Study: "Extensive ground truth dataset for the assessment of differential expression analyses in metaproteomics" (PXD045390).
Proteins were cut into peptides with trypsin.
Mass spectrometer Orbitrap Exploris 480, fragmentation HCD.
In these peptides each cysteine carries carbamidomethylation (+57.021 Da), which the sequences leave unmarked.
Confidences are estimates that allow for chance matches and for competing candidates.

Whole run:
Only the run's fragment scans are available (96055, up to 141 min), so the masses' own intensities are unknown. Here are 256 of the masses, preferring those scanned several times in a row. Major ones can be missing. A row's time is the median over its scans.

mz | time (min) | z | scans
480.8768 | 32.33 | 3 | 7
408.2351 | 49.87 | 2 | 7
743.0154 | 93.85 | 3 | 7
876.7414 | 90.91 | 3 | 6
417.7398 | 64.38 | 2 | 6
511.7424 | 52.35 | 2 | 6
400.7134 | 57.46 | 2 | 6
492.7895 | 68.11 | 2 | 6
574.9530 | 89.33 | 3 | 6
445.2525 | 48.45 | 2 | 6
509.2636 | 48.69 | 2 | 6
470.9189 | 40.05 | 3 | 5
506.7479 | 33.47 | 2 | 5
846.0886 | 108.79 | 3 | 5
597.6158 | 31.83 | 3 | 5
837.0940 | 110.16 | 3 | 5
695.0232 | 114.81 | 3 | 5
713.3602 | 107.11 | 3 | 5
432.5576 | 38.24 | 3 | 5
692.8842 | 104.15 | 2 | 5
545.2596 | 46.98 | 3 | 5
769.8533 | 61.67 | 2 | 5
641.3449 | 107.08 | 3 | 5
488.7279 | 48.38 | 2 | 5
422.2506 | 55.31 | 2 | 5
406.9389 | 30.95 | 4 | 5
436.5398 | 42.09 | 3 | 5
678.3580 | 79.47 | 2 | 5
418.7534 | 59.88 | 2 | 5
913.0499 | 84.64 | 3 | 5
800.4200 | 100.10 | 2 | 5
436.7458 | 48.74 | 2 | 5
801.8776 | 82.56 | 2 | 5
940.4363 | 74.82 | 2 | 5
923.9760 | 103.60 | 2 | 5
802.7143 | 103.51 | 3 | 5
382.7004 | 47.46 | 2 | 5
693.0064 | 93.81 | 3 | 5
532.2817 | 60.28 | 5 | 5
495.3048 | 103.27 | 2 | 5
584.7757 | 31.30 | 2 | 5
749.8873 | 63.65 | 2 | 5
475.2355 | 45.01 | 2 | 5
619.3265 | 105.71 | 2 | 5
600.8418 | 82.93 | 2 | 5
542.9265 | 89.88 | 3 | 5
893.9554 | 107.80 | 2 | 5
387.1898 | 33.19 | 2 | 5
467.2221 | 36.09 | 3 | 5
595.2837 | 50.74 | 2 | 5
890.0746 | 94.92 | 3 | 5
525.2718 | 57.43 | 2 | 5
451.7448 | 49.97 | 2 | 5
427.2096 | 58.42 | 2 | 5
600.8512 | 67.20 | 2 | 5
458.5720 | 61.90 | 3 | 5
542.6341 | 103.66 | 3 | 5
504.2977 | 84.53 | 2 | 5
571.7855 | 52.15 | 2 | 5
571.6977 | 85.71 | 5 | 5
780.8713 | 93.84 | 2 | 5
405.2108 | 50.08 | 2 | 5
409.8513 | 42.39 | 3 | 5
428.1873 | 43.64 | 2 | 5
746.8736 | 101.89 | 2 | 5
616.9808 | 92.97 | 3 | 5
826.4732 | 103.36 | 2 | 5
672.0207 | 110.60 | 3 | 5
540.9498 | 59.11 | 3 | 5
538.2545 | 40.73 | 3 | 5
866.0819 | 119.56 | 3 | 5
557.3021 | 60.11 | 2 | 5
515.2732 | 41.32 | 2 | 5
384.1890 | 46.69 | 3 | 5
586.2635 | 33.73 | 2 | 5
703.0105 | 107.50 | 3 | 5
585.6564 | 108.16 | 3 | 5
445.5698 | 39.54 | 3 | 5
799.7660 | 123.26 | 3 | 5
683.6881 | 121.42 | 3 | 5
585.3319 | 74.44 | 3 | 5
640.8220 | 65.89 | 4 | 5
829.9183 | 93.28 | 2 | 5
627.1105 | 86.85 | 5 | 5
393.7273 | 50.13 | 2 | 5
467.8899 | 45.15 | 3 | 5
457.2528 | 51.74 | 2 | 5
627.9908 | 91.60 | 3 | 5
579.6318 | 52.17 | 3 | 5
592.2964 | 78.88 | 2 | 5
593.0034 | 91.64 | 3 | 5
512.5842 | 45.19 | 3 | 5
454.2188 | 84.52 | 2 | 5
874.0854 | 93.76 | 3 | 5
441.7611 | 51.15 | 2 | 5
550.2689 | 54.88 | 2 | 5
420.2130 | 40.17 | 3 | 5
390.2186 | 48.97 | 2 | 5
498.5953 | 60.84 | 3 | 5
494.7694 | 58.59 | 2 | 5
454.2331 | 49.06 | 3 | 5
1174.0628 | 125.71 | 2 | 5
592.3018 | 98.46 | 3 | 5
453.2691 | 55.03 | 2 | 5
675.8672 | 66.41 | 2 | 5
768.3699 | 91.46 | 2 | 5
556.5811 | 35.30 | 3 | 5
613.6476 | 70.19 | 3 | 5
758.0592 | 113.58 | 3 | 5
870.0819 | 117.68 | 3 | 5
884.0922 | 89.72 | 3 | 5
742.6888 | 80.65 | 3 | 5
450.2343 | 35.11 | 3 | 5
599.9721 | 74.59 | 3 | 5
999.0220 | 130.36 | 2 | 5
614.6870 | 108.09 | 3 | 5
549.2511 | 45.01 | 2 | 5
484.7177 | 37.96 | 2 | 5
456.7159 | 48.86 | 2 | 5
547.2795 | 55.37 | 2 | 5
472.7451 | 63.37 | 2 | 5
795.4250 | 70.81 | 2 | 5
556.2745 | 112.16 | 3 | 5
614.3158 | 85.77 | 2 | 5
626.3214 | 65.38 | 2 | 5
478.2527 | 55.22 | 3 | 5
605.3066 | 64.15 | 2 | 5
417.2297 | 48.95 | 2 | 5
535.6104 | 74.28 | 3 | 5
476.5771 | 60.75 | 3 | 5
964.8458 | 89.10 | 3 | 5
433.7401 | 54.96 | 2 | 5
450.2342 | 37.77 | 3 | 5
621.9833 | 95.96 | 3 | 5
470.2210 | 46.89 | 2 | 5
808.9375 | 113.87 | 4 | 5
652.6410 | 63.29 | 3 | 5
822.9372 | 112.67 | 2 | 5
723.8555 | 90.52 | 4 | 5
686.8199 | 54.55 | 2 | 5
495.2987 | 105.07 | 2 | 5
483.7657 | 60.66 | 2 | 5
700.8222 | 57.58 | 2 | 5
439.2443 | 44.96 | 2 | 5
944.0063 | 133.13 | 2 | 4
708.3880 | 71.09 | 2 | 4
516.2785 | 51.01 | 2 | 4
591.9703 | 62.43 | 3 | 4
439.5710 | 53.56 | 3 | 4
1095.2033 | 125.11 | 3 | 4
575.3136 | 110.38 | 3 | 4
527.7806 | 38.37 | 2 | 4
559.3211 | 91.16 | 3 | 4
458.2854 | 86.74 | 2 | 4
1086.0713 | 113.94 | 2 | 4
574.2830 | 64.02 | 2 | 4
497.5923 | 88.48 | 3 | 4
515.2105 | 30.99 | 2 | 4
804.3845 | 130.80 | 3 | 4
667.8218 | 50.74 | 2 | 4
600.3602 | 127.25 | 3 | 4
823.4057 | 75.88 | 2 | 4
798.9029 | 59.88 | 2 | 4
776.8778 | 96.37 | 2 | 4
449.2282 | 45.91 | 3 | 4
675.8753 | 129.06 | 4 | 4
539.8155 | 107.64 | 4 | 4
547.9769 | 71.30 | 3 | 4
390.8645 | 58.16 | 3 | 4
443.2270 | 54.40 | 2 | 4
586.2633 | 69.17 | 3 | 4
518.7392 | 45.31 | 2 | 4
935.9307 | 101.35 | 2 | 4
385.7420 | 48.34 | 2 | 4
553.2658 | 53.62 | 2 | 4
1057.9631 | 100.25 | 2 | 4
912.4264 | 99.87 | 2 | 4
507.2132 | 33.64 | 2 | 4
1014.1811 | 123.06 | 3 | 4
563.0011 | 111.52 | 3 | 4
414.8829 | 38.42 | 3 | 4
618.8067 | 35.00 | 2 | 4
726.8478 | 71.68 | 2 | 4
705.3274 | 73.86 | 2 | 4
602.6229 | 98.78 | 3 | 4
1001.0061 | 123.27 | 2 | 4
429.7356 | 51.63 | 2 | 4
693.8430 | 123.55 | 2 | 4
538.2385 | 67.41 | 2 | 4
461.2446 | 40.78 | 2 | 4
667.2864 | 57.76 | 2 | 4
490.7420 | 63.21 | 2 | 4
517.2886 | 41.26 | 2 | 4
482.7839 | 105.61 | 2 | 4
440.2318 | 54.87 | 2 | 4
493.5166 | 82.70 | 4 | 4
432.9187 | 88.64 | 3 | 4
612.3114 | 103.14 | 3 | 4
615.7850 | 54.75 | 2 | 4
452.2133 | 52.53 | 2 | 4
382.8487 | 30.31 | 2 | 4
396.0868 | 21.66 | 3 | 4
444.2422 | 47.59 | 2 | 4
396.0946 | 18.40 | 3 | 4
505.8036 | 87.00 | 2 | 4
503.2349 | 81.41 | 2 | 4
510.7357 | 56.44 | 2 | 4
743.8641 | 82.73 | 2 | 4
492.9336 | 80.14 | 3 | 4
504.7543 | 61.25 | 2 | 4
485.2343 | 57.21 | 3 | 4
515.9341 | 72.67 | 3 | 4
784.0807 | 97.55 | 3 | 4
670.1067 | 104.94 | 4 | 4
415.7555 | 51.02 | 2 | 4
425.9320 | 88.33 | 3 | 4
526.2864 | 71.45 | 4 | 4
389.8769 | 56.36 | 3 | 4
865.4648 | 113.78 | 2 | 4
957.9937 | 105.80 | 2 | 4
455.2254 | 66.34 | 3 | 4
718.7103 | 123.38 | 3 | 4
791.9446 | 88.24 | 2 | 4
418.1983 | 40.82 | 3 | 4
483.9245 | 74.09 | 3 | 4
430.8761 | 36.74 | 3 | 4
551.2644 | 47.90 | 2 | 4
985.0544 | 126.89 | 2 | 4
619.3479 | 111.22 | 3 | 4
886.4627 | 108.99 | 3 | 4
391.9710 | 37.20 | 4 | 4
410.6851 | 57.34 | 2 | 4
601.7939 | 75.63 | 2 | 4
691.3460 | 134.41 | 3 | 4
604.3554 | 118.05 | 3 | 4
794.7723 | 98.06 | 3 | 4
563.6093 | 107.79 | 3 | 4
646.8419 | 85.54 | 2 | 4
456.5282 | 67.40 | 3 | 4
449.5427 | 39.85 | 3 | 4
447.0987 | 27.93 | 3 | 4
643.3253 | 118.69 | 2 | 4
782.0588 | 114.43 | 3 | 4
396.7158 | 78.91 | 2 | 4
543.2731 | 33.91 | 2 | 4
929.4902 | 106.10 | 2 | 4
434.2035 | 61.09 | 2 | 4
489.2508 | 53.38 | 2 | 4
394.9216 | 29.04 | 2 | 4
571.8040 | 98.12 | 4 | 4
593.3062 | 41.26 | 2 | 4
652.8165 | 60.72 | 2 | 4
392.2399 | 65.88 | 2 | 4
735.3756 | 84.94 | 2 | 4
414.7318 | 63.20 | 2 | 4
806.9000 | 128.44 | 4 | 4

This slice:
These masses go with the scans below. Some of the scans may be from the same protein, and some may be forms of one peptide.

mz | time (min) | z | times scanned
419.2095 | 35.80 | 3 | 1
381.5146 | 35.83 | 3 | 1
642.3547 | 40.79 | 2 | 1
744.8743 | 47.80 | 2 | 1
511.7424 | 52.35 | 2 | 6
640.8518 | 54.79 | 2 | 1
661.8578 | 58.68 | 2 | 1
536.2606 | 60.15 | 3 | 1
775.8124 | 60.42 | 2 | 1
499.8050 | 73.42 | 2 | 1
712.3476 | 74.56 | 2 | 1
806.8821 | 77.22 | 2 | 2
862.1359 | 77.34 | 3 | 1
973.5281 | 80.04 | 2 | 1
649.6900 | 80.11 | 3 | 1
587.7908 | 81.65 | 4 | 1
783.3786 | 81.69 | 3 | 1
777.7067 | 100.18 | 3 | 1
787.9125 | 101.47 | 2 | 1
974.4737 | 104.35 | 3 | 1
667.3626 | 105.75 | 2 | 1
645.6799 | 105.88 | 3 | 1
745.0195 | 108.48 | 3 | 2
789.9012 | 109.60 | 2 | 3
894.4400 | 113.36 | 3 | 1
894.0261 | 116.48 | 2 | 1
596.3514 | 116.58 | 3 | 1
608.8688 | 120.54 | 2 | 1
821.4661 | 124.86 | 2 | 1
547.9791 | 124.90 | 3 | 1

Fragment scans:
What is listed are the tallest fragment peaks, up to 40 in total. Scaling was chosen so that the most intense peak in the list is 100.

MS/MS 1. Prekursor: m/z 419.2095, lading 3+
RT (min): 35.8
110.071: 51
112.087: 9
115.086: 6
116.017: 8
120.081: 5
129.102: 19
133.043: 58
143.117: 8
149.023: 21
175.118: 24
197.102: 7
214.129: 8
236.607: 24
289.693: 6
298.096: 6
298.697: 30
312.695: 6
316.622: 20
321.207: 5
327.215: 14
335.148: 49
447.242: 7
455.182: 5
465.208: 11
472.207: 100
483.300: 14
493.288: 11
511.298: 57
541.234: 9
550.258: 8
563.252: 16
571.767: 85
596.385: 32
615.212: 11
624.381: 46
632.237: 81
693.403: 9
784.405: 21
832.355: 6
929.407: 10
Possible sequences:
  LGRPSICHCR | 0.99
Source protein: CENP-V/GFA domain-containing protein (RL1540, Q1MJ25, Rhizobium johnstonii)
Labelled peaks: 175.12 y1; 335.15 y2; 472.21 y3; 236.61 y3(2+); 632.24 y4; 316.62 y4(2+); 832.36 y6; 929.41 y7; 465.21 y7(2+); 571.77 y9(2+); 327.22 b3; 511.30 b5; 624.38 b6; 312.70 b6(2+); 784.41 b7; 455.18 y3-NH3; 615.21 y4-NH3; 563.25 y9-NH3(2+); 493.29 b5-H2O; 143.12 a2; 483.30 a5; 596.39 a6; 214.13 internal-GR; 298.10 internal-CH; 110.07 imm. H; 112.09 imm. R-NH3; 133.04 imm. C(cam)

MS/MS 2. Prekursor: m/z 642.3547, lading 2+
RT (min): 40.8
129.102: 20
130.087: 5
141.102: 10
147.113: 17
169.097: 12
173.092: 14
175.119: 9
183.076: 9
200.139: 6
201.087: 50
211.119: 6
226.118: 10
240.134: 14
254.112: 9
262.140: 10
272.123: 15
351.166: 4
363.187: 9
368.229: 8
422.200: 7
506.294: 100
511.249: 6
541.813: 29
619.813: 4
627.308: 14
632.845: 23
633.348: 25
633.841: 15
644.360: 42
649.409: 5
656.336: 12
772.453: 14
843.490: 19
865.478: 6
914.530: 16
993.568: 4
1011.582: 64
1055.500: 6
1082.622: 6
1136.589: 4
Possible sequences:
  AEPAAAREILDK | 0.55
  anything else | 0.45
Source protein: Protein kinase domain-containing protein (CHLRE_05g233400v5, A0A2K3DRU6, Chlamydomonas reinhardtii), if the peptide is right
Labelled peaks: 147.11 y1; 262.14 y2; 201.09 b2; 511.25 b6; 129.10 y1-H2O; 130.09 y1-NH3; 183.08 b2-H2O; 351.17 b4-H2O; 422.20 b5-H2O; 173.09 a2; 633.35 p-H2O(2+); 633.84 p-NH3(2+); 240.13 internal-PAA

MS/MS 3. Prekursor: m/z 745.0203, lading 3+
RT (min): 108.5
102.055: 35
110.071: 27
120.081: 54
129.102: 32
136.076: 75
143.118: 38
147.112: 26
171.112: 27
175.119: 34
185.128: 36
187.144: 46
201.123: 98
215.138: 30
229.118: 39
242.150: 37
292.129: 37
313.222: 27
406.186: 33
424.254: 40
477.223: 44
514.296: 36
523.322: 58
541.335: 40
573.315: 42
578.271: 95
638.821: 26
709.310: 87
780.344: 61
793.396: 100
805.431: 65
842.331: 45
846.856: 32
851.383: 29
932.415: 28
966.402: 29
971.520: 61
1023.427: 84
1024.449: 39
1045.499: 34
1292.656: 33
Possible sequences:
  AIGVTVPSPDCIGDAAMTAACR | 0.99
Source protein: Cellulose biosynthesis protein BcsN (RL1645, Q1MIS0, Rhizobium johnstonii)
Labelled peaks: 175.12 y1; 406.19 y3; 477.22 y4; 578.27 y5; 709.31 y6; 780.34 y7; 851.38 y8; 966.40 y9; 1023.43 y10; 846.86 y16(2+); 185.13 b2; 242.15 b3; 541.34 b6; 424.25 b5-H2O; 523.32 b6-H2O; 143.12 internal-IG-CO; 171.11 internal-IG; 201.12 internal-VT

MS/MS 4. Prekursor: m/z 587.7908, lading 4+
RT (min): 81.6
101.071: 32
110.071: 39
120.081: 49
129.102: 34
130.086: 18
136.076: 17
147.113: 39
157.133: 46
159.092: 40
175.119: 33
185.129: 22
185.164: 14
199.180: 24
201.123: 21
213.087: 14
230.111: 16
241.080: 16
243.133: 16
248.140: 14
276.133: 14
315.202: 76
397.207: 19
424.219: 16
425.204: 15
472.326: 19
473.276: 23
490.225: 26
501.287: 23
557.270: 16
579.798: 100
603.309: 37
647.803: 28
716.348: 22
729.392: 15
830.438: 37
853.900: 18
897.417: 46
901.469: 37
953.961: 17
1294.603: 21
Possible sequences:
  QEAIISFQHPDHDTEVWPAK | 0.99
Source protein: CENP-V/GFA domain-containing protein (RL1540, Q1MJ25, Rhizobium johnstonii)
Labelled peaks: 147.11 y1; 315.20 y3; 501.29 y4; 729.39 y6; 830.44 y7; 1294.60 y11; 647.80 y11(2+); 716.35 y12(2+); 853.90 y14(2+); 897.42 y15(2+); 953.96 y16(2+); 129.10 y1-H2O; 130.09 y1-NH3; 201.12 y2-NH3; 241.08 b2-NH3; 424.22 b4-H2O; 425.20 b4-NH3; 101.07 a1; 230.11 a2; 157.13 internal-AI-CO; 185.13 internal-AI; 213.09 internal-PD; 248.14 internal-FQ-CO; 276.13 internal-FQ; 110.07 imm. H; 120.08 imm. F; 159.09 imm. W

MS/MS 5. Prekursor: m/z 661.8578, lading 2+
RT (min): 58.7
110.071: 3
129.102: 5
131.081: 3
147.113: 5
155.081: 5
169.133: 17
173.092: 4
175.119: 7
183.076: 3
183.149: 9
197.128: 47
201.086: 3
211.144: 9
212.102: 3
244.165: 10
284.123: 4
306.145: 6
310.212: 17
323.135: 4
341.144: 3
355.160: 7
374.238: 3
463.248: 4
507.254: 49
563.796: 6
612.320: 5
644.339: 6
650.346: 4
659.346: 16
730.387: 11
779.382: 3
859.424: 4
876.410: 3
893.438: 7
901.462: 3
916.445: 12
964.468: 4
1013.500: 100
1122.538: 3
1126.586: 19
Possible sequences:
  VPLPGEAPQTSAR | 0.99
Source protein: Cellulose biosynthesis protein BcsN (RL1645, Q1MIS0, Rhizobium johnstonii)
Labelled peaks: 175.12 y1; 659.35 y6; 730.39 y7; 859.42 y8; 916.45 y9; 1013.50 y10; 507.25 y10(2+); 1126.59 y11; 563.80 y11(2+); 612.32 y12(2+); 197.13 b2; 310.21 b3; 169.13 a2; 155.08 internal-PG; 173.09 internal-EA-CO; 183.08 internal-EA-H2O; 183.15 internal-PL-CO; 201.09 internal-EA; 211.14 internal-PL; 284.12 internal-PGE; 355.16 internal-PGEA

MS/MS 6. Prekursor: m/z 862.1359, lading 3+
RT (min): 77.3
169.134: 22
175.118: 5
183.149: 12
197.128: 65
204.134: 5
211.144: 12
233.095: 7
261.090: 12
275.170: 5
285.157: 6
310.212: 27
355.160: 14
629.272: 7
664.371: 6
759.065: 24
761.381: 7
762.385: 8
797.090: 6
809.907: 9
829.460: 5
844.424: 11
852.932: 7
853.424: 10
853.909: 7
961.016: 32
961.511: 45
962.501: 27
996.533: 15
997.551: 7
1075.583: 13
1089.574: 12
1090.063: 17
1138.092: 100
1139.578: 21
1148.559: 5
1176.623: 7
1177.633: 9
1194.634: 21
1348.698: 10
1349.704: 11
Possible sequences:
  VPLPGEAPQTSARPAAAAAPIEQSVR | 0.50
  VPLPGEAPQTSARPAAAAAPLEQSVR | 0.10
  anything else | 0.40
Source protein: Cellulose biosynthesis protein BcsN (RL1645, Q1MIS0, Rhizobium johnstonii), if the peptide is right
Labelled peaks under the best match: 175.12 y1; 961.02 y19(2+); 996.53 y20(2+); 1089.57 y22(2+); 1138.09 y23(2+); 759.07 y23(3+); 1194.63 y24(2+); 197.13 b2; 310.21 b3; 664.37 b7; 169.13 a2; 183.15 internal-PL-CO; 211.14 internal-PL; 285.16 internal-AAAA; 355.16 internal-PGEA; 961.51 y19(2+) isotope

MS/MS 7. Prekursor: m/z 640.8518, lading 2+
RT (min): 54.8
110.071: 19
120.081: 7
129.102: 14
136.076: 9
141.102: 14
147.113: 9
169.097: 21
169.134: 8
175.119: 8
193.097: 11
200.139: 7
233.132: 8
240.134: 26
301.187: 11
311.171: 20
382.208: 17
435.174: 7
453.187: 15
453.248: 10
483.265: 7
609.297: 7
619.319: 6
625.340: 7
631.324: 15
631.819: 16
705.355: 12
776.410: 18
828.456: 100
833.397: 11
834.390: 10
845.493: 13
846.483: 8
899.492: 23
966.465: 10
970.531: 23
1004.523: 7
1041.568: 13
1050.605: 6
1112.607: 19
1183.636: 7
Possible sequences:
  PAAAAAPIEQSVR | 0.65
  PAAAAAPLEQSVR | 0.30
Source protein: Cellulose biosynthesis protein BcsN (RL1645, Q1MIS0, Rhizobium johnstonii)
Labelled peaks under the best match: 175.12 y1; 828.46 y7; 899.49 y8; 970.53 y9; 1041.57 y10; 1112.61 y11; 1183.64 y12; 169.10 b2; 240.13 b3; 311.17 b4; 382.21 b5; 453.25 b6; 141.10 a2

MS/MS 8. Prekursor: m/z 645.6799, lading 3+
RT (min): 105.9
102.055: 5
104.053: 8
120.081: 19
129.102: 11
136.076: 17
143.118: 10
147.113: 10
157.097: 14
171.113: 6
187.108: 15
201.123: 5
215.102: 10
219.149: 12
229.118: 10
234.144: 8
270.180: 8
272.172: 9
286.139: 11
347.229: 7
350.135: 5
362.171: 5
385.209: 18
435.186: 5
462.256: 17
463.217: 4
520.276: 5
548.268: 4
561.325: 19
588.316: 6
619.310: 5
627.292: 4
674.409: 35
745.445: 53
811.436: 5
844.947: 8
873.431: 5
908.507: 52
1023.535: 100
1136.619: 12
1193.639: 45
Possible sequences:
  VFDVALDLRPDSPSYLK | 0.75
  VDEIITFDQLSLEAITK | 0.05
  anything else | 0.20
Source protein: dTDP-4-dehydrorhamnose 3,5-epimerase (RL0243, Q1MMR9, Rhizobium johnstonii), if the peptide is right
Labelled peaks under the best match: 147.11 y1; 588.32 y10(2+); 844.95 y15(2+); 362.17 b3; 129.10 y1-H2O; 219.15 a2; 120.08 imm. F; 136.08 imm. Y

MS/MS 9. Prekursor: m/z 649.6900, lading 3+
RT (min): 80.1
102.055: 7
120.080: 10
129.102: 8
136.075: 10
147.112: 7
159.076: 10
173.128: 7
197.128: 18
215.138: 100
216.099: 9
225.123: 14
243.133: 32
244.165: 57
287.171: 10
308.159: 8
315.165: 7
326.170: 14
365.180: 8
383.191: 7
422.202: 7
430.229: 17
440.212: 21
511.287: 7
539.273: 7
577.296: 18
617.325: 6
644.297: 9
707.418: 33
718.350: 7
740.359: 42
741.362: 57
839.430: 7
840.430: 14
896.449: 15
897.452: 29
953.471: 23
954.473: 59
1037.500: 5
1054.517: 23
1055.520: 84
Possible sequences:
  SASTAQPAQGVAAVPAPIGPR via the M+1 peak | 0.35
  DGRNLRQPLSFTATVGSK | 0.15
  anything else | 0.50
Source protein: Cellulose biosynthesis protein BcsN (RL1645, Q1MIS0, Rhizobium johnstonii), if the peptide is right
Labelled peaks under the best match: 707.42 y7; 159.08 b2

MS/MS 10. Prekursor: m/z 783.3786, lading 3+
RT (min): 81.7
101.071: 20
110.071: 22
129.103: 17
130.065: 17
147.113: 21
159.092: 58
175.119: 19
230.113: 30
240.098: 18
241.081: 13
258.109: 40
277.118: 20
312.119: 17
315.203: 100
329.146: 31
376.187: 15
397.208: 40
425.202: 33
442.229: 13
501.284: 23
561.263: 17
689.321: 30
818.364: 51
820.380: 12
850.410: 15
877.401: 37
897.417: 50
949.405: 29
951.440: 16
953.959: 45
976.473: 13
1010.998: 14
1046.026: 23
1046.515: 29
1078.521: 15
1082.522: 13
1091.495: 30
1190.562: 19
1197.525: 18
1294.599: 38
Same neutral mass as scan 4, at another charge and at about the same time. Recurring here: scan 4's y1, y3, y4, y11, y15(2+) and y16(2+).
Possible sequences:
  QEAIISFQHPDHDTEVWPAK | 0.90
Source protein: CENP-V/GFA domain-containing protein (RL1540, Q1MJ25, Rhizobium johnstonii)
Labelled peaks: 147.11 y1; 315.20 y3; 501.28 y4; 1082.52 y9; 1294.60 y11; 897.42 y15(2+); 953.96 y16(2+); 1046.03 y18(2+); 258.11 b2; 329.15 b3; 442.23 b4; 129.10 y1-H2O; 240.10 b2-H2O; 241.08 b2-NH3; 312.12 b3-NH3; 425.20 b4-NH3; 101.07 a1; 230.11 a2; 110.07 imm. H; 159.09 imm. W
Another precursor seems to contribute: IGEVHDGAATMDWM[+15.9949]EQEQER (3+), giving 175.12 y1; 561.26 y4; 689.32 y5; 818.36 y6; 850.41 b9; 1197.53 b12

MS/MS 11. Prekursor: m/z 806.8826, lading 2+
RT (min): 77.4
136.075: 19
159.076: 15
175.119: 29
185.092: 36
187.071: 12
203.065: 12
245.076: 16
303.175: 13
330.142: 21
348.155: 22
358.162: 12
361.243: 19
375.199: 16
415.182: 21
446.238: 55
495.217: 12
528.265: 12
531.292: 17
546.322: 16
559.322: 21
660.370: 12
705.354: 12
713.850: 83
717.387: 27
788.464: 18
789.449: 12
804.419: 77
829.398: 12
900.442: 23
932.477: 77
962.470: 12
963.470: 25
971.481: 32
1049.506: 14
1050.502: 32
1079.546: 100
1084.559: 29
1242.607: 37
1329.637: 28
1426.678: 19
Possible sequences:
  GEPSYFQSSVNIER | 0.99
Source protein: CENP-V/GFA domain-containing protein (RL1540, Q1MJ25, Rhizobium johnstonii)
Labelled peaks: 175.12 y1; 531.29 y4; 717.39 y6; 804.42 y7; 932.48 y8; 1079.55 y9; 1242.61 y10; 1329.64 y11; 713.85 y12(2+); 187.07 b2; 159.08 a2; 185.09 internal-PS; 330.14 internal-PSY-H2O; 348.16 internal-PSY; 136.08 imm. Y
Another precursor seems to contribute: AVDEIIAANPDQVEK (2+), giving 415.18 b4; 528.27 b5; 829.40 y7; 900.44 y8; 971.48 y9; 1084.56 y10

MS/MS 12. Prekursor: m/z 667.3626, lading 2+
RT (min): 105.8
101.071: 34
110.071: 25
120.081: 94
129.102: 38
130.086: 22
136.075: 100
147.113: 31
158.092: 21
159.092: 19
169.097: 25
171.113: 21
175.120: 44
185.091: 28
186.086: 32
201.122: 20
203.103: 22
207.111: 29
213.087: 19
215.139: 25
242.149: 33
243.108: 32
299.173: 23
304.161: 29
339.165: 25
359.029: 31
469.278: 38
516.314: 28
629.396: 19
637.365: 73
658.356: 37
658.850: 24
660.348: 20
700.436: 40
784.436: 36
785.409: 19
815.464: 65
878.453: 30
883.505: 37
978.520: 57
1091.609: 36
Possible sequences:
  QNLYDAILLDR | 0.99
Source protein: Two component response regulator transcriptional regulatory protein (RL2973, Q1MF12, Rhizobium johnstonii)
Labelled peaks: 175.12 y1; 516.31 y4; 629.40 y5; 700.44 y6; 815.46 y7; 978.52 y8; 1091.61 y9; 243.11 b2; 158.09 y1-NH3; 339.17 b3-NH3; 101.07 a1; 658.36 p-H2O(2+); 658.85 p-NH3(2+); 136.08 imm. Y

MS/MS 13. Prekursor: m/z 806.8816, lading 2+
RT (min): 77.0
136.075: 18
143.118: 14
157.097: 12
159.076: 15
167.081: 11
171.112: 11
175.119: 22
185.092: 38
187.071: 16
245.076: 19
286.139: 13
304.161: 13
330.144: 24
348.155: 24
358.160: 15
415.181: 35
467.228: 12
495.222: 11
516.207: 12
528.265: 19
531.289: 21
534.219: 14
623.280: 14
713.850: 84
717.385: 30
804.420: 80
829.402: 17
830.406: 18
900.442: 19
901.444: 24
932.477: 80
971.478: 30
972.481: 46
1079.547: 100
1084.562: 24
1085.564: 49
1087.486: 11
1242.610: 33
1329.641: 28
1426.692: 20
The same precursor as scan 11 and at about the same time. Shared peaks include scan 11's y4, y6, y7, y8, y9, y10, y11 and y12(2+).
Possible sequences:
  GEPSYFQSSVNIER | 0.99
Source protein: CENP-V/GFA domain-containing protein (RL1540, Q1MJ25, Rhizobium johnstonii)
Labelled peaks: 175.12 y1; 304.16 y2; 531.29 y4; 717.39 y6; 804.42 y7; 932.48 y8; 1079.55 y9; 1242.61 y10; 1329.64 y11; 1426.69 y12; 713.85 y12(2+); 187.07 b2; 534.22 b5; 516.21 b5-H2O; 159.08 a2; 157.10 internal-PS-CO; 167.08 internal-PS-H2O; 185.09 internal-PS; 330.14 internal-PSY-H2O; 348.16 internal-PSY; 495.22 internal-PSYF; 623.28 internal-PSYFQ; 136.08 imm. Y
Another precursor seems to contribute: AVDEIIAANPDQVEK (2+), giving 171.11 b2; 286.14 b3; 415.18 b4; 528.27 b5; 829.40 y7; 900.44 y8; 971.48 y9; 1084.56 y10

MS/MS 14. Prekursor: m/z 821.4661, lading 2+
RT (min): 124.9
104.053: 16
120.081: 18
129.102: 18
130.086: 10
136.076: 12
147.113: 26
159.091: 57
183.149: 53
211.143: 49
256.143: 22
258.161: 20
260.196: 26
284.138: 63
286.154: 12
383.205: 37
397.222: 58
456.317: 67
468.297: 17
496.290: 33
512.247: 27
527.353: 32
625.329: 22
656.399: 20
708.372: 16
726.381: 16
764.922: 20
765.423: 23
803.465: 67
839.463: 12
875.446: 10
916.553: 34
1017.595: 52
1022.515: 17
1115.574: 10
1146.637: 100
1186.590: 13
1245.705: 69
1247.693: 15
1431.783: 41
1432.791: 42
Possible sequences:
  LPWVETIFEAPVLK | 0.99
Source protein: CENP-V/GFA domain-containing protein (RL1540, Q1MJ25, Rhizobium johnstonii)
Labelled peaks: 147.11 y1; 260.20 y2; 456.32 y4; 527.35 y5; 656.40 y6; 803.47 y7; 916.55 y8; 1017.60 y9; 1146.64 y10; 1245.71 y11; 1431.78 y12; 764.92 y13(2+); 211.14 b2; 397.22 b3; 496.29 b4; 625.33 b5; 726.38 b6; 839.46 b7; 1115.57 b9; 129.10 y1-H2O; 130.09 y1-NH3; 708.37 b6-H2O; 183.15 a2; 468.30 a4; 256.14 internal-PW-CO; 258.16 internal-WV-CO; 284.14 internal-PW; 286.15 internal-WV; 383.21 internal-PWV; 512.25 internal-PWVE; 120.08 imm. F; 159.09 imm. W; 765.42 y13(2+) isotope; 1432.79 y12 isotope

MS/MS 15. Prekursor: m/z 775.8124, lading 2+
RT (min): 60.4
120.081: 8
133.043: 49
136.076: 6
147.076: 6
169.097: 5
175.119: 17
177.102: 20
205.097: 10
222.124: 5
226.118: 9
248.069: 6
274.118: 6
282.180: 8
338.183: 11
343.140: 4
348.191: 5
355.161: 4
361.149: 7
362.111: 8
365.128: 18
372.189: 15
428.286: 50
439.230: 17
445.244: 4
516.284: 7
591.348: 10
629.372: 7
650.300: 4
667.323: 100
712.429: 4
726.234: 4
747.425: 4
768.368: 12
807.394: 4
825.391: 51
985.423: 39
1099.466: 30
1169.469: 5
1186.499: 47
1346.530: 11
Possible sequences:
  GFCSNCGTPMTYR | 0.99
Source protein: CENP-V/GFA domain-containing protein (RL1540, Q1MJ25, Rhizobium johnstonii)
Labelled peaks: 175.12 y1; 338.18 y2; 439.23 y3; 667.32 y5; 768.37 y6; 825.39 y7; 985.42 y8; 1099.47 y9; 1186.50 y10; 1346.53 y11; 205.10 b2; 365.13 b3; 726.23 b6; 650.30 y5-NH3; 1169.47 y10-NH3; 177.10 a2; 248.07 internal-CS; 362.11 internal-CSN; 120.08 imm. F; 133.04 imm. C(cam); 136.08 imm. Y

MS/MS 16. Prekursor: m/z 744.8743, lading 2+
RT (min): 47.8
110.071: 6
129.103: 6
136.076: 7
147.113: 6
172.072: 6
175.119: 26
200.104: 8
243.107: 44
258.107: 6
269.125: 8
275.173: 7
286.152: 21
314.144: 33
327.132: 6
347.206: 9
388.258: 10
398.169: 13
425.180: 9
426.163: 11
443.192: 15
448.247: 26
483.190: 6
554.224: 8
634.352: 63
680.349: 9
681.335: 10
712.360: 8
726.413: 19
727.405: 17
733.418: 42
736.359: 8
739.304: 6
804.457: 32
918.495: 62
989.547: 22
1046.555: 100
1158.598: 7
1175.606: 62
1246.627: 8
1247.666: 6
Possible sequences:
  AGNAEGANAVSVTTAR | 0.99
Source protein: Chemoreceptor of MCP family, unusual structure. Methyl-accepting chemoreceptor (mcrC, Q1MC09, Rhizobium johnstonii)
Labelled peaks: 175.12 y1; 347.21 y3; 448.25 y4; 634.35 y6; 733.42 y7; 804.46 y8; 918.50 y9; 989.55 y10; 1046.56 y11; 1175.61 y12; 1246.63 y13; 243.11 b3; 314.14 b4; 443.19 b5; 1158.60 y12-NH3; 425.18 b5-H2O; 426.16 b5-NH3; 483.19 b6-NH3; 554.22 b7-NH3; 739.30 b9-NH3; 286.15 a4; 736.36 p-NH3(2+); 172.07 internal-GN; 258.11 internal-AEG

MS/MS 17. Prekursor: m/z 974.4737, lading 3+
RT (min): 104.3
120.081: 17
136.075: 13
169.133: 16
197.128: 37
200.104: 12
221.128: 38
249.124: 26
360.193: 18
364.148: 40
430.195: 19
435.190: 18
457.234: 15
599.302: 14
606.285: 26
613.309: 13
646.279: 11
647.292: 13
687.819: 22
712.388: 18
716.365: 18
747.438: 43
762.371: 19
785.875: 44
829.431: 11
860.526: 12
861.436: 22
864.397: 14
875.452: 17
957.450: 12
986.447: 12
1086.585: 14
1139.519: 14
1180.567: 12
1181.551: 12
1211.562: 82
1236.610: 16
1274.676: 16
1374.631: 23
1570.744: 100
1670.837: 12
Possible sequences:
  TFDAQTFAAQGLVPVYPQCNVSQNHK via the M+1 peak | 0.90
Source protein: dTDP-4-dehydrorhamnose 3,5-epimerase (RL0243, Q1MMR9, Rhizobium johnstonii)
Labelled peaks: 613.31 y5; 986.45 y8; 1211.56 y10; 606.29 y10(2+); 1374.63 y11; 687.82 y11(2+); 1570.74 y13; 785.88 y13(2+); 249.12 b2; 364.15 b3; 435.19 b4; 646.28 b6-H2O; 864.40 b8-H2O; 221.13 a2; 169.13 internal-VP-CO; 197.13 internal-VP; 200.10 internal-AQ; 360.19 internal-PVY; 120.08 imm. F; 136.08 imm. Y

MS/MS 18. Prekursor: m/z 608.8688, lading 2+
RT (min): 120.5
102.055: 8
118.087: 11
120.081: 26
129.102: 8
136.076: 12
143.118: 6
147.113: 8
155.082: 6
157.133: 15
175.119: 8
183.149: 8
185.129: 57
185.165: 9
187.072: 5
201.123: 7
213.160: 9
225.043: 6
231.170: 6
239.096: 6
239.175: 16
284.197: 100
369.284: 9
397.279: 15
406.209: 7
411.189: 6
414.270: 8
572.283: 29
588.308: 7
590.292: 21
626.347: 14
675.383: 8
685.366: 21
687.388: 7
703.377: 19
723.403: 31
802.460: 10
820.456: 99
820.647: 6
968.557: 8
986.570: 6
Possible sequences:
  ALVLPPPGGPSIV | 0.99
Source protein: Cellulose biosynthesis protein BcsN (RL1645, Q1MIS0, Rhizobium johnstonii)
Labelled peaks: 118.09 y1; 231.17 y2; 626.35 y7; 723.40 y8; 820.46 y9; 185.13 b2; 284.20 b3; 397.28 b4; 986.57 b11; 213.16 y2-H2O; 968.56 b11-H2O; 157.13 a2; 369.28 a4; 155.08 internal-PG; 201.12 internal-SI; 406.21 internal-PPPGG

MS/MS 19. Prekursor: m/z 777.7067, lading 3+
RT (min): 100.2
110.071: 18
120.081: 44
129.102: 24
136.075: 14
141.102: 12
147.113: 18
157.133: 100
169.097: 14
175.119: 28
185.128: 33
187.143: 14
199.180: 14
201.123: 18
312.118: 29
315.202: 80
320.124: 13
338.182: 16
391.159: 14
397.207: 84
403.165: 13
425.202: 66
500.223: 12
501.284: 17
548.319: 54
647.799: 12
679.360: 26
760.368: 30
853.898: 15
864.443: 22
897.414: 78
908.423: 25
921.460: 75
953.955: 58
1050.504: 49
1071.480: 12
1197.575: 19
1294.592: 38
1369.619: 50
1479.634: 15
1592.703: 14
Compared with scan 10, the neutral mass is about 17.02 Da lighter. Shared peaks include that scan's y1, y3, y4, y11, y15(2+) and y16(2+). Moved by the same mass: scan 10's b4 to 425.20.
Possible sequences:
  [-17.0265]-QEAIISFQHPDHDTEVWPAK | 0.90
Source protein: CENP-V/GFA domain-containing protein (RL1540, Q1MJ25, Rhizobium johnstonii)
Labelled peaks: 147.11 y1; 315.20 y3; 501.28 y4; 1294.59 y11; 853.90 y14(2+); 897.41 y15(2+); 953.96 y16(2+); 312.12 b3; 425.20 b4; 129.10 y1-H2O; 201.12 y2-NH3; 1369.62 b12-NH3; 397.21 a4; 141.10 internal-PA-CO; 157.13 internal-AI-CO; 169.10 internal-PA; 185.13 internal-AI; 500.22 internal-SFQH; 110.07 imm. H; 120.08 imm. F

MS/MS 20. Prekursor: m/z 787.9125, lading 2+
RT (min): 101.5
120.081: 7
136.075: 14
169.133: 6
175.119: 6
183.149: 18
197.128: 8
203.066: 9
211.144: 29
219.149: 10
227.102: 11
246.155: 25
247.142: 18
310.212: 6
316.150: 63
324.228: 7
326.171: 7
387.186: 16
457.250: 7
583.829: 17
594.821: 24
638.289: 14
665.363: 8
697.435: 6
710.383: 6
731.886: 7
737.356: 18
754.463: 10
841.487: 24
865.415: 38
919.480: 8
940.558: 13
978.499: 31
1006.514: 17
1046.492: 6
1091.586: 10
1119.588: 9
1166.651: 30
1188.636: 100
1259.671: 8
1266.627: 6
Possible sequences:
  SDLAPLIQVNYDAR | 0.99
Source protein: CENP-V/GFA domain-containing protein (RL1540, Q1MJ25, Rhizobium johnstonii)
Labelled peaks: 175.12 y1; 246.16 y2; 638.29 y5; 737.36 y6; 865.42 y7; 978.50 y8; 1091.59 y9; 1188.64 y10; 594.82 y10(2+); 1259.67 y11; 203.07 b2; 316.15 b3; 387.19 b4; 183.15 internal-PL-CO; 211.14 internal-PL; 324.23 internal-PLI; 136.08 imm. Y

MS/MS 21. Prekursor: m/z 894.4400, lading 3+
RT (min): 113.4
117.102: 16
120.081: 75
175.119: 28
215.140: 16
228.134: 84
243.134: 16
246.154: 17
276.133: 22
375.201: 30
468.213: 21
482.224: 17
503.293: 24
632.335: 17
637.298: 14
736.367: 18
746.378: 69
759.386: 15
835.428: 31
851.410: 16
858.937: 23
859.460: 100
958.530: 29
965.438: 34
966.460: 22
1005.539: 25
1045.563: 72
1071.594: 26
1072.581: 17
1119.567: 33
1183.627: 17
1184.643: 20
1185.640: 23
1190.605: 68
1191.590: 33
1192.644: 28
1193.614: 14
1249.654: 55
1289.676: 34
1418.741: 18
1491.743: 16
Possible sequences:
  VQFFGGSGANPGAGNAGFSVINESGIAR | 0.99
Source protein: Cellulose biosynthesis protein BcsN (RL1645, Q1MIS0, Rhizobium johnstonii)
Labelled peaks: 175.12 y1; 246.15 y2; 503.29 y5; 632.34 y6; 746.38 y7; 859.46 y8; 958.53 y9; 1045.56 y10; 1192.64 y11; 1249.65 y12; 1491.74 y15; 858.94 y18(2+); 228.13 b2; 375.20 b3; 851.41 b9; 965.44 b10; 276.13 internal-QF; 120.08 imm. F

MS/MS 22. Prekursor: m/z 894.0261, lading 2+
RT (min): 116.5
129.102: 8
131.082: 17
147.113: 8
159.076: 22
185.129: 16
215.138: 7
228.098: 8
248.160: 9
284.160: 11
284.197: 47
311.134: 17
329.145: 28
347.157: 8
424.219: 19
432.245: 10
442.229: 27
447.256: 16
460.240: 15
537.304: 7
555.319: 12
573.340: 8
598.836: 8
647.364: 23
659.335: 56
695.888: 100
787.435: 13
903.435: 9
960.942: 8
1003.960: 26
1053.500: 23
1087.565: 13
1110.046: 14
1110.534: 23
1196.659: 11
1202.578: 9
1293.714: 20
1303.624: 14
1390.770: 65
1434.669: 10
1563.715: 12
Relative to scan 18, this peptide measures about 570.31 Da heavier. The peaks in common include scan 18's b2 and b3. Shifted by that mass: scan 18's y7 to 1196.66 (y12 here), y8 to 1293.71 (y13 here), y9 to 1390.77 (y14 here).
Possible sequences:
  ALVLPPPGGPSIVSVVER | 0.90
Source protein: Cellulose biosynthesis protein BcsN (RL1645, Q1MIS0, Rhizobium johnstonii)
Labelled peaks: 1196.66 y12; 598.84 y12(2+); 1293.71 y13; 647.36 y13(2+); 1390.77 y14; 695.89 y14(2+); 185.13 b2; 284.20 b3
Another precursor seems to contribute: SASTLLVSDLQEMTDNWKPDGAATK (3+), giving 147.11 y1; 159.08 b2; 248.16 y2; 347.16 b4; 447.26 y5; 460.24 b5; 659.34 y7; 787.44 y8; 1202.58 y11; 1303.62 y12; 1434.67 y13; 1563.72 y14

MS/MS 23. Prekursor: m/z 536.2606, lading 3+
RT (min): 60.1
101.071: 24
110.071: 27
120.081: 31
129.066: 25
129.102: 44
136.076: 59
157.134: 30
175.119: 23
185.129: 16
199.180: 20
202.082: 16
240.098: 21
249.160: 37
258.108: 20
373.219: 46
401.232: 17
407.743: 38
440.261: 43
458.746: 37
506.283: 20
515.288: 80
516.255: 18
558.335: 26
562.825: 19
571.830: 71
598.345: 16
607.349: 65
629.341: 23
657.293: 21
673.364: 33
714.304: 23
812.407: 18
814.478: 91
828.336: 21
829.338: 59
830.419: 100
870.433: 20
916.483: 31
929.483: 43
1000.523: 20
Possible sequences:
  IYQEYFGEHPPAR | 0.30
  LYQEYFGEHPPAR | 0.30
  anything else | 0.40
Source protein: Ribonuclease (pRL110501, Q1M5N5, Rhizobium johnstonii), if the peptide is right
Labelled peaks under the best match: 175.12 y1; 440.26 y4; 657.29 y11-NH3(2+); 516.26 b4-H2O; 249.16 a2; 101.07 imm. Q; 110.07 imm. H; 120.08 imm. F; 136.08 imm. Y

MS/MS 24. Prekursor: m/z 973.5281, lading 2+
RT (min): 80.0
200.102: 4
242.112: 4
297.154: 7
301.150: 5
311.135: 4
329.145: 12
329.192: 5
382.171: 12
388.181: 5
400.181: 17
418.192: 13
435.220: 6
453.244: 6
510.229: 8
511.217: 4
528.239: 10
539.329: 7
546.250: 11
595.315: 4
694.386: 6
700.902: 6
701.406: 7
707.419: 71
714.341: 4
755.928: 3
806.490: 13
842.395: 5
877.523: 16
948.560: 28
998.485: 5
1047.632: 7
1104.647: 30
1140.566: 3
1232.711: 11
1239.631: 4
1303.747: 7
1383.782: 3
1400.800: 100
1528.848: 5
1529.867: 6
Possible sequences:
  SASTAQPAQGVAAVPAPIGPR | 0.99
Source protein: Cellulose biosynthesis protein BcsN (RL1645, Q1MIS0, Rhizobium johnstonii)
Labelled peaks: 329.19 y3; 539.33 y5; 707.42 y7; 806.49 y8; 877.52 y9; 948.56 y10; 1047.63 y11; 1104.65 y12; 1232.71 y13; 1303.75 y14; 1400.80 y15; 700.90 y15(2+); 1528.85 y16; 418.19 b5; 546.25 b6; 714.34 b8; 842.40 b9; 998.49 b11; 1140.57 b13; 1239.63 b14; 1383.78 y15-NH3; 329.15 b4-H2O; 400.18 b5-H2O; 528.24 b6-H2O; 200.10 internal-AQ; 297.15 internal-AQP; 301.15 internal-TAQ; 388.18 internal-STAQ; 453.24 internal-PAQGV; 701.41 y15(2+) isotope

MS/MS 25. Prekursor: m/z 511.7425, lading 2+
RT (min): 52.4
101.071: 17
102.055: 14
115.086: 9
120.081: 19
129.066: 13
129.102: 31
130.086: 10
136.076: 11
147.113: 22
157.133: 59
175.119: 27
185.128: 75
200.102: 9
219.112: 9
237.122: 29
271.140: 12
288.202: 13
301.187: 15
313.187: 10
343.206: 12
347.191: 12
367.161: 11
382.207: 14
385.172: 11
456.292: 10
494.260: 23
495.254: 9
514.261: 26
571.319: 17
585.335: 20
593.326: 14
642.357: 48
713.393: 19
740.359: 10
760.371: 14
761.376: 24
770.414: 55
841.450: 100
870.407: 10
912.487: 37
Possible sequences:
  TDEM[+15.9949]ELIR | 0.25
  GMNRDTAEK via the M+1 peak | 0.10
  anything else | 0.65
Source protein: 4-hydroxy-2-oxovalerate aldolase (TTHB246, Q53WI0, Thermus thermophilus), if the peptide is right
Labelled peaks under the best match: 175.12 y1; 288.20 y2; 102.06 imm. E

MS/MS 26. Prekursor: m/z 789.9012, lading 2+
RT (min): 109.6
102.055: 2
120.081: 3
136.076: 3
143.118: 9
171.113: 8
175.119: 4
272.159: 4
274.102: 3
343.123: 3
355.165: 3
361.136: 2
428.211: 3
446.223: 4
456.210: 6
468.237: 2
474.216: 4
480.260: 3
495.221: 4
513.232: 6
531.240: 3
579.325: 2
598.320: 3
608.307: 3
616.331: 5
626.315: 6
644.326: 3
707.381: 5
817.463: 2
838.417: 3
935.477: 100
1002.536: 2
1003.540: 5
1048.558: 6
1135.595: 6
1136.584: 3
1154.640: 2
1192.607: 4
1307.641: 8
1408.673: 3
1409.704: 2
Possible sequences: unidentified

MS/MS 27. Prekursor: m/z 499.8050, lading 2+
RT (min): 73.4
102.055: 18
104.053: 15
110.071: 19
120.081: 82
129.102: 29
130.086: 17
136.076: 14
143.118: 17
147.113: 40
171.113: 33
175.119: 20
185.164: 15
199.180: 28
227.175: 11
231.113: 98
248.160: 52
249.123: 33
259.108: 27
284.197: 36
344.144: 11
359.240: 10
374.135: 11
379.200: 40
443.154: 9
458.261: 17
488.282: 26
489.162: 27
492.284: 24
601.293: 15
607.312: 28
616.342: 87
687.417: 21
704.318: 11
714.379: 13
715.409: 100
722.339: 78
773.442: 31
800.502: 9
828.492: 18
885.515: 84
Possible sequences:
  IGIVQEIAR | 0.99
Source protein: Chemoreceptor of MCP family, unusual structure. Methyl-accepting chemoreceptor (mcrC, Q1MC09, Rhizobium johnstonii)
Labelled peaks: 175.12 y1; 359.24 y3; 488.28 y4; 616.34 y5; 715.41 y6; 828.49 y7; 885.52 y8; 171.11 b2; 284.20 b3; 143.12 a2; 102.06 imm. E
Another precursor seems to contribute: EFDDLMTK (2+), giving 147.11 y1; 248.16 y2; 379.20 y3; 492.28 y4; 607.31 y5; 722.34 y6

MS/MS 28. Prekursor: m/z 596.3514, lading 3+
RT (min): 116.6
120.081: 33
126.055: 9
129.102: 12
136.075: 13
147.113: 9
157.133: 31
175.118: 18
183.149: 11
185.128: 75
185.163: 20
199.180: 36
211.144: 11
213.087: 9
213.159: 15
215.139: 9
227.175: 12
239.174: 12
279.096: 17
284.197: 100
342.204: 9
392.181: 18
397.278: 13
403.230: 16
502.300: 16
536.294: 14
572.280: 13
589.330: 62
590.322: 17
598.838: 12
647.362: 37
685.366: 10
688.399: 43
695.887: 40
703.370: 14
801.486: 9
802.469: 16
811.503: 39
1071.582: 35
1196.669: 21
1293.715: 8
The same neutral mass as scan 22, in a different charge state and at about the same time. Shared peaks include scan 22's b2, b3, y12, y12(2+), y13, y13(2+) and y14(2+).
Possible sequences:
  ALVLPPPGGPSIVSVVER | 0.99
Source protein: Cellulose biosynthesis protein BcsN (RL1645, Q1MIS0, Rhizobium johnstonii)
Labelled peaks: 175.12 y1; 403.23 y3; 502.30 y4; 589.33 y5; 688.40 y6; 801.49 y7; 1196.67 y12; 598.84 y12(2+); 1293.72 y13; 647.36 y13(2+); 695.89 y14(2+); 185.13 b2; 284.20 b3; 397.28 b4; 590.32 y12-NH3(2+); 157.13 a2; 183.15 internal-LP-CO; 185.16 internal-LV-CO; 211.14 internal-LP; 213.16 internal-LV

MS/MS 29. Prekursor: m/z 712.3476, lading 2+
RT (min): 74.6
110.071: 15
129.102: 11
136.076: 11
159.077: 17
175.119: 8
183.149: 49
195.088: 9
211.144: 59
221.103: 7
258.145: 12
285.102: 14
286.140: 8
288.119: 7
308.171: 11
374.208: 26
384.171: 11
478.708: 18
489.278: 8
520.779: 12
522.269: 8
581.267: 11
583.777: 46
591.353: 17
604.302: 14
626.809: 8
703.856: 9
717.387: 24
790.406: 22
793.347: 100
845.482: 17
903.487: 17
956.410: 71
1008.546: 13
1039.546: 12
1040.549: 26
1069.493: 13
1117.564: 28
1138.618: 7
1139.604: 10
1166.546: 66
Possible sequences:
  TGVPIYPDEGGYR | 0.99
Source protein: Cellulose biosynthesis protein BcsN (RL1645, Q1MIS0, Rhizobium johnstonii)
Labelled peaks: 175.12 y1; 581.27 y5; 793.35 y7; 956.41 y8; 478.71 y8(2+); 1069.49 y9; 1166.55 y10; 583.78 y10(2+); 159.08 b2; 258.15 b3; 183.15 internal-PI-CO; 211.14 internal-PI; 374.21 internal-PIY; 136.08 imm. Y
Another precursor seems to contribute: DGLVHISQLASER (2+), giving 286.14 b3; 522.27 b5; 790.41 y7; 903.49 y8; 1040.55 y9

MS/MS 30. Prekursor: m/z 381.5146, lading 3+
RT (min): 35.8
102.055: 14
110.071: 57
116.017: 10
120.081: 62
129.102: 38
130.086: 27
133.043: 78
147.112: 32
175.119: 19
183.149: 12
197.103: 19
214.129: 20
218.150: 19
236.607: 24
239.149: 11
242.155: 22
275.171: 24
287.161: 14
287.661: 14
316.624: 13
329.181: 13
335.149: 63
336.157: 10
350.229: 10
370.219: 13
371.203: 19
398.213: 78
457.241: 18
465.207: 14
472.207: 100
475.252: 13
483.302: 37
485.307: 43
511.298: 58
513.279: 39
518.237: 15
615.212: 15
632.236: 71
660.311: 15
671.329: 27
Against scan 1, the neutral mass is about 113.08 Da lighter. Recurring here: that scan's y1, y2, y3, y3(2+), y4, y4(2+) and y7(2+). Moved by the same mass: scan 1's b3 to 214.13 (b2 here), b5 to 398.21 (b4 here), b6 to 511.30 (b5 here), b7 to 671.33 (b6 here).
Possible sequences:
  GRPSICHCR | 0.99
Source protein: CENP-V/GFA domain-containing protein (RL1540, Q1MJ25, Rhizobium johnstonii)
Labelled peaks: 175.12 y1; 335.15 y2; 472.21 y3; 236.61 y3(2+); 632.24 y4; 316.62 y4(2+); 465.21 y7(2+); 214.13 b2; 398.21 b4; 511.30 b5; 671.33 b6; 615.21 y4-NH3; 197.10 b2-NH3; 370.22 a4; 483.30 a5; 110.07 imm. H; 133.04 imm. C(cam)

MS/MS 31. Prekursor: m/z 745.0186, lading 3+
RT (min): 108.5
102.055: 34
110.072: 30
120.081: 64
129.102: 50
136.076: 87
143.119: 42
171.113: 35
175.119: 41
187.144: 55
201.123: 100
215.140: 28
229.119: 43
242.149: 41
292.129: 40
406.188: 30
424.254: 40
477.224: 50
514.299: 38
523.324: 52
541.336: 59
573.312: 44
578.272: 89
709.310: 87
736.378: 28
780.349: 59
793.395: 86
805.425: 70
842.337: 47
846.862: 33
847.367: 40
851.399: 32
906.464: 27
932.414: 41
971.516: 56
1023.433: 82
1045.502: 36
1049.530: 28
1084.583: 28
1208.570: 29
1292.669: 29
The same precursor as scan 3 and at about the same time. Recurring here: scan 3's y3, y4, y5, y6, y7, y8, y10 and y16(2+).
Possible sequences:
  AIGVTVPSPDCIGDAAMTAACR | 0.90
Source protein: Cellulose biosynthesis protein BcsN (RL1645, Q1MIS0, Rhizobium johnstonii)
Labelled peaks: 175.12 y1; 406.19 y3; 477.22 y4; 578.27 y5; 709.31 y6; 780.35 y7; 851.40 y8; 1023.43 y10; 846.86 y16(2+); 242.15 b3; 541.34 b6; 424.25 b5-H2O; 523.32 b6-H2O; 847.37 y16(2+) isotope

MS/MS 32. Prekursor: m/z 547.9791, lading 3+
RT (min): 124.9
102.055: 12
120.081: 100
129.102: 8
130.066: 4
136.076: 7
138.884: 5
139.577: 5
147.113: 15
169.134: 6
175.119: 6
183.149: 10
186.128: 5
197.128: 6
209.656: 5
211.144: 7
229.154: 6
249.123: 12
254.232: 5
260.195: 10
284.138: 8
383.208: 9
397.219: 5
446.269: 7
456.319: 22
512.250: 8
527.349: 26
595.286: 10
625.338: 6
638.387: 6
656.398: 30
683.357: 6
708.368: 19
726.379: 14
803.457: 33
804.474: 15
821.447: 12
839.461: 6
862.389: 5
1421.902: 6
Same neutral mass as scan 14, in a different charge state and at about the same time. Recurring here: scan 14's b6, b7, y1, y2, y4, y5, y6 and y7.
Possible sequences:
  LPWVETIFEAPVLK | 0.99
Source protein: CENP-V/GFA domain-containing protein (RL1540, Q1MJ25, Rhizobium johnstonii)
Labelled peaks: 147.11 y1; 260.20 y2; 456.32 y4; 527.35 y5; 656.40 y6; 803.46 y7; 211.14 b2; 397.22 b3; 625.34 b5; 726.38 b6; 839.46 b7; 129.10 y1-H2O; 638.39 y6-H2O; 708.37 b6-H2O; 821.45 b7-H2O; 183.15 a2; 169.13 internal-PV-CO; 197.13 internal-PV; 284.14 internal-PW; 383.21 internal-PWV; 512.25 internal-PWVE; 102.06 imm. E; 120.08 imm. F

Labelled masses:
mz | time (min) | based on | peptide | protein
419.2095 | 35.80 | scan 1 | LGRPSICHCR | CENP-V/GFA domain-containing protein (Q1MJ25)
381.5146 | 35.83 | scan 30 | GRPSICHCR | CENP-V/GFA domain-containing protein (Q1MJ25)
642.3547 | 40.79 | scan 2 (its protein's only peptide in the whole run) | AEPAAAREILDK (uncertain) | Protein kinase domain-containing protein (A0A2K3DRU6), if the peptide is right (rests on one peptide)
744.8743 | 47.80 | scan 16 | AGNAEGANAVSVTTAR | mcrC
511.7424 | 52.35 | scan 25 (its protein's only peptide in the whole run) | TDEM[+15.9949]ELIR (only a guess) | TTHB246, if the peptide is right (rests on one peptide)
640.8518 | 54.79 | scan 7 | PAAAAAPIEQSVR (I or L uncertain) | Cellulose biosynthesis protein BcsN (Q1MIS0)
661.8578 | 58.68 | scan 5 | VPLPGEAPQTSAR | Cellulose biosynthesis protein BcsN (Q1MIS0)
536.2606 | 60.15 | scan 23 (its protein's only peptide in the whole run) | IYQEYFGEHPPAR (only a guess) | Ribonuclease (Q1M5N5), if the peptide is right (rests on one peptide)
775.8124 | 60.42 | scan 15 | GFCSNCGTPMTYR | CENP-V/GFA domain-containing protein (Q1MJ25)
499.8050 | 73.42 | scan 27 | IGIVQEIAR | mcrC
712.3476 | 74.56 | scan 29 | TGVPIYPDEGGYR | Cellulose biosynthesis protein BcsN (Q1MIS0)
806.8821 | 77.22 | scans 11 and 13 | GEPSYFQSSVNIER | CENP-V/GFA domain-containing protein (Q1MJ25)
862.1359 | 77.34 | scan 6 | VPLPGEAPQTSARPAAAAAPIEQSVR (only a guess) | Cellulose biosynthesis protein BcsN (Q1MIS0), if the peptide is right
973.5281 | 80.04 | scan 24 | SASTAQPAQGVAAVPAPIGPR | Cellulose biosynthesis protein BcsN (Q1MIS0)
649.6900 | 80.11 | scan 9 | SASTAQPAQGVAAVPAPIGPR via the M+1 peak (only a guess) | Cellulose biosynthesis protein BcsN (Q1MIS0), if the peptide is right
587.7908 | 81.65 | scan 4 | QEAIISFQHPDHDTEVWPAK | CENP-V/GFA domain-containing protein (Q1MJ25)
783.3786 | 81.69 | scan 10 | QEAIISFQHPDHDTEVWPAK | CENP-V/GFA domain-containing protein (Q1MJ25)
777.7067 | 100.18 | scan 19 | [-17.0265]-QEAIISFQHPDHDTEVWPAK | CENP-V/GFA domain-containing protein (Q1MJ25)
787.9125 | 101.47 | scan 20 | SDLAPLIQVNYDAR | CENP-V/GFA domain-containing protein (Q1MJ25)
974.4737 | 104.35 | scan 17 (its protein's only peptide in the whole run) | TFDAQTFAAQGLVPVYPQCNVSQNHK via the M+1 peak | dTDP-4-dehydrorhamnose 3,5-epimerase (Q1MMR9) (rests on one peptide)
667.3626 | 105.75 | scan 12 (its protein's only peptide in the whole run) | QNLYDAILLDR | Two component response regulator transcriptional regulatory protein (Q1MF12) (rests on one peptide)
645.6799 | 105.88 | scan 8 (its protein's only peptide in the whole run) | VFDVALDLRPDSPSYLK (uncertain) | dTDP-4-dehydrorhamnose 3,5-epimerase (Q1MMR9), if the peptide is right (rests on one peptide)
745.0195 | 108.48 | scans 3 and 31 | AIGVTVPSPDCIGDAAMTAACR | Cellulose biosynthesis protein BcsN (Q1MIS0)
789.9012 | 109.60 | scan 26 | unknown | -
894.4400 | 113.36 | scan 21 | VQFFGGSGANPGAGNAGFSVINESGIAR | Cellulose biosynthesis protein BcsN (Q1MIS0)
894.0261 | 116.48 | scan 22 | ALVLPPPGGPSIVSVVER | Cellulose biosynthesis protein BcsN (Q1MIS0)
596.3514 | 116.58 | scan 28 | ALVLPPPGGPSIVSVVER | Cellulose biosynthesis protein BcsN (Q1MIS0)
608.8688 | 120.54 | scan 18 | ALVLPPPGGPSIV | Cellulose biosynthesis protein BcsN (Q1MIS0)
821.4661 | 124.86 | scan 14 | LPWVETIFEAPVLK | CENP-V/GFA domain-containing protein (Q1MJ25)
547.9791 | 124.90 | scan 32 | LPWVETIFEAPVLK | CENP-V/GFA domain-containing protein (Q1MJ25)

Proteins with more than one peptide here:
- Scans 1, 4, 10, 11, 13, 14, 15, 19, 20, 30 and 32: 7 peptides of CENP-V/GFA domain-containing protein (RL1540, Q1MJ25, Rhizobium johnstonii). These scans cover residues 23-32, 58-84, 100-127 and 135-154 of its 158 residues.
- Scans 3, 5, 7, 18, 21, 22, 24, 28, 29 and 31: 8 peptides of Cellulose biosynthesis protein BcsN (RL1645, Q1MIS0, Rhizobium johnstonii). These scans cover residues 25-42, 68-95, 206-218 and 243-311 of its 312 residues. Scans 6 and 9 may belong here too.
- Scans 16 and 27: 2 peptides of Chemoreceptor of MCP family, unusual structure. Methyl-accepting chemoreceptor (mcrC, Q1MC09, Rhizobium johnstonii). These scans cover residues 125-140 and 341-349 of its 560 residues.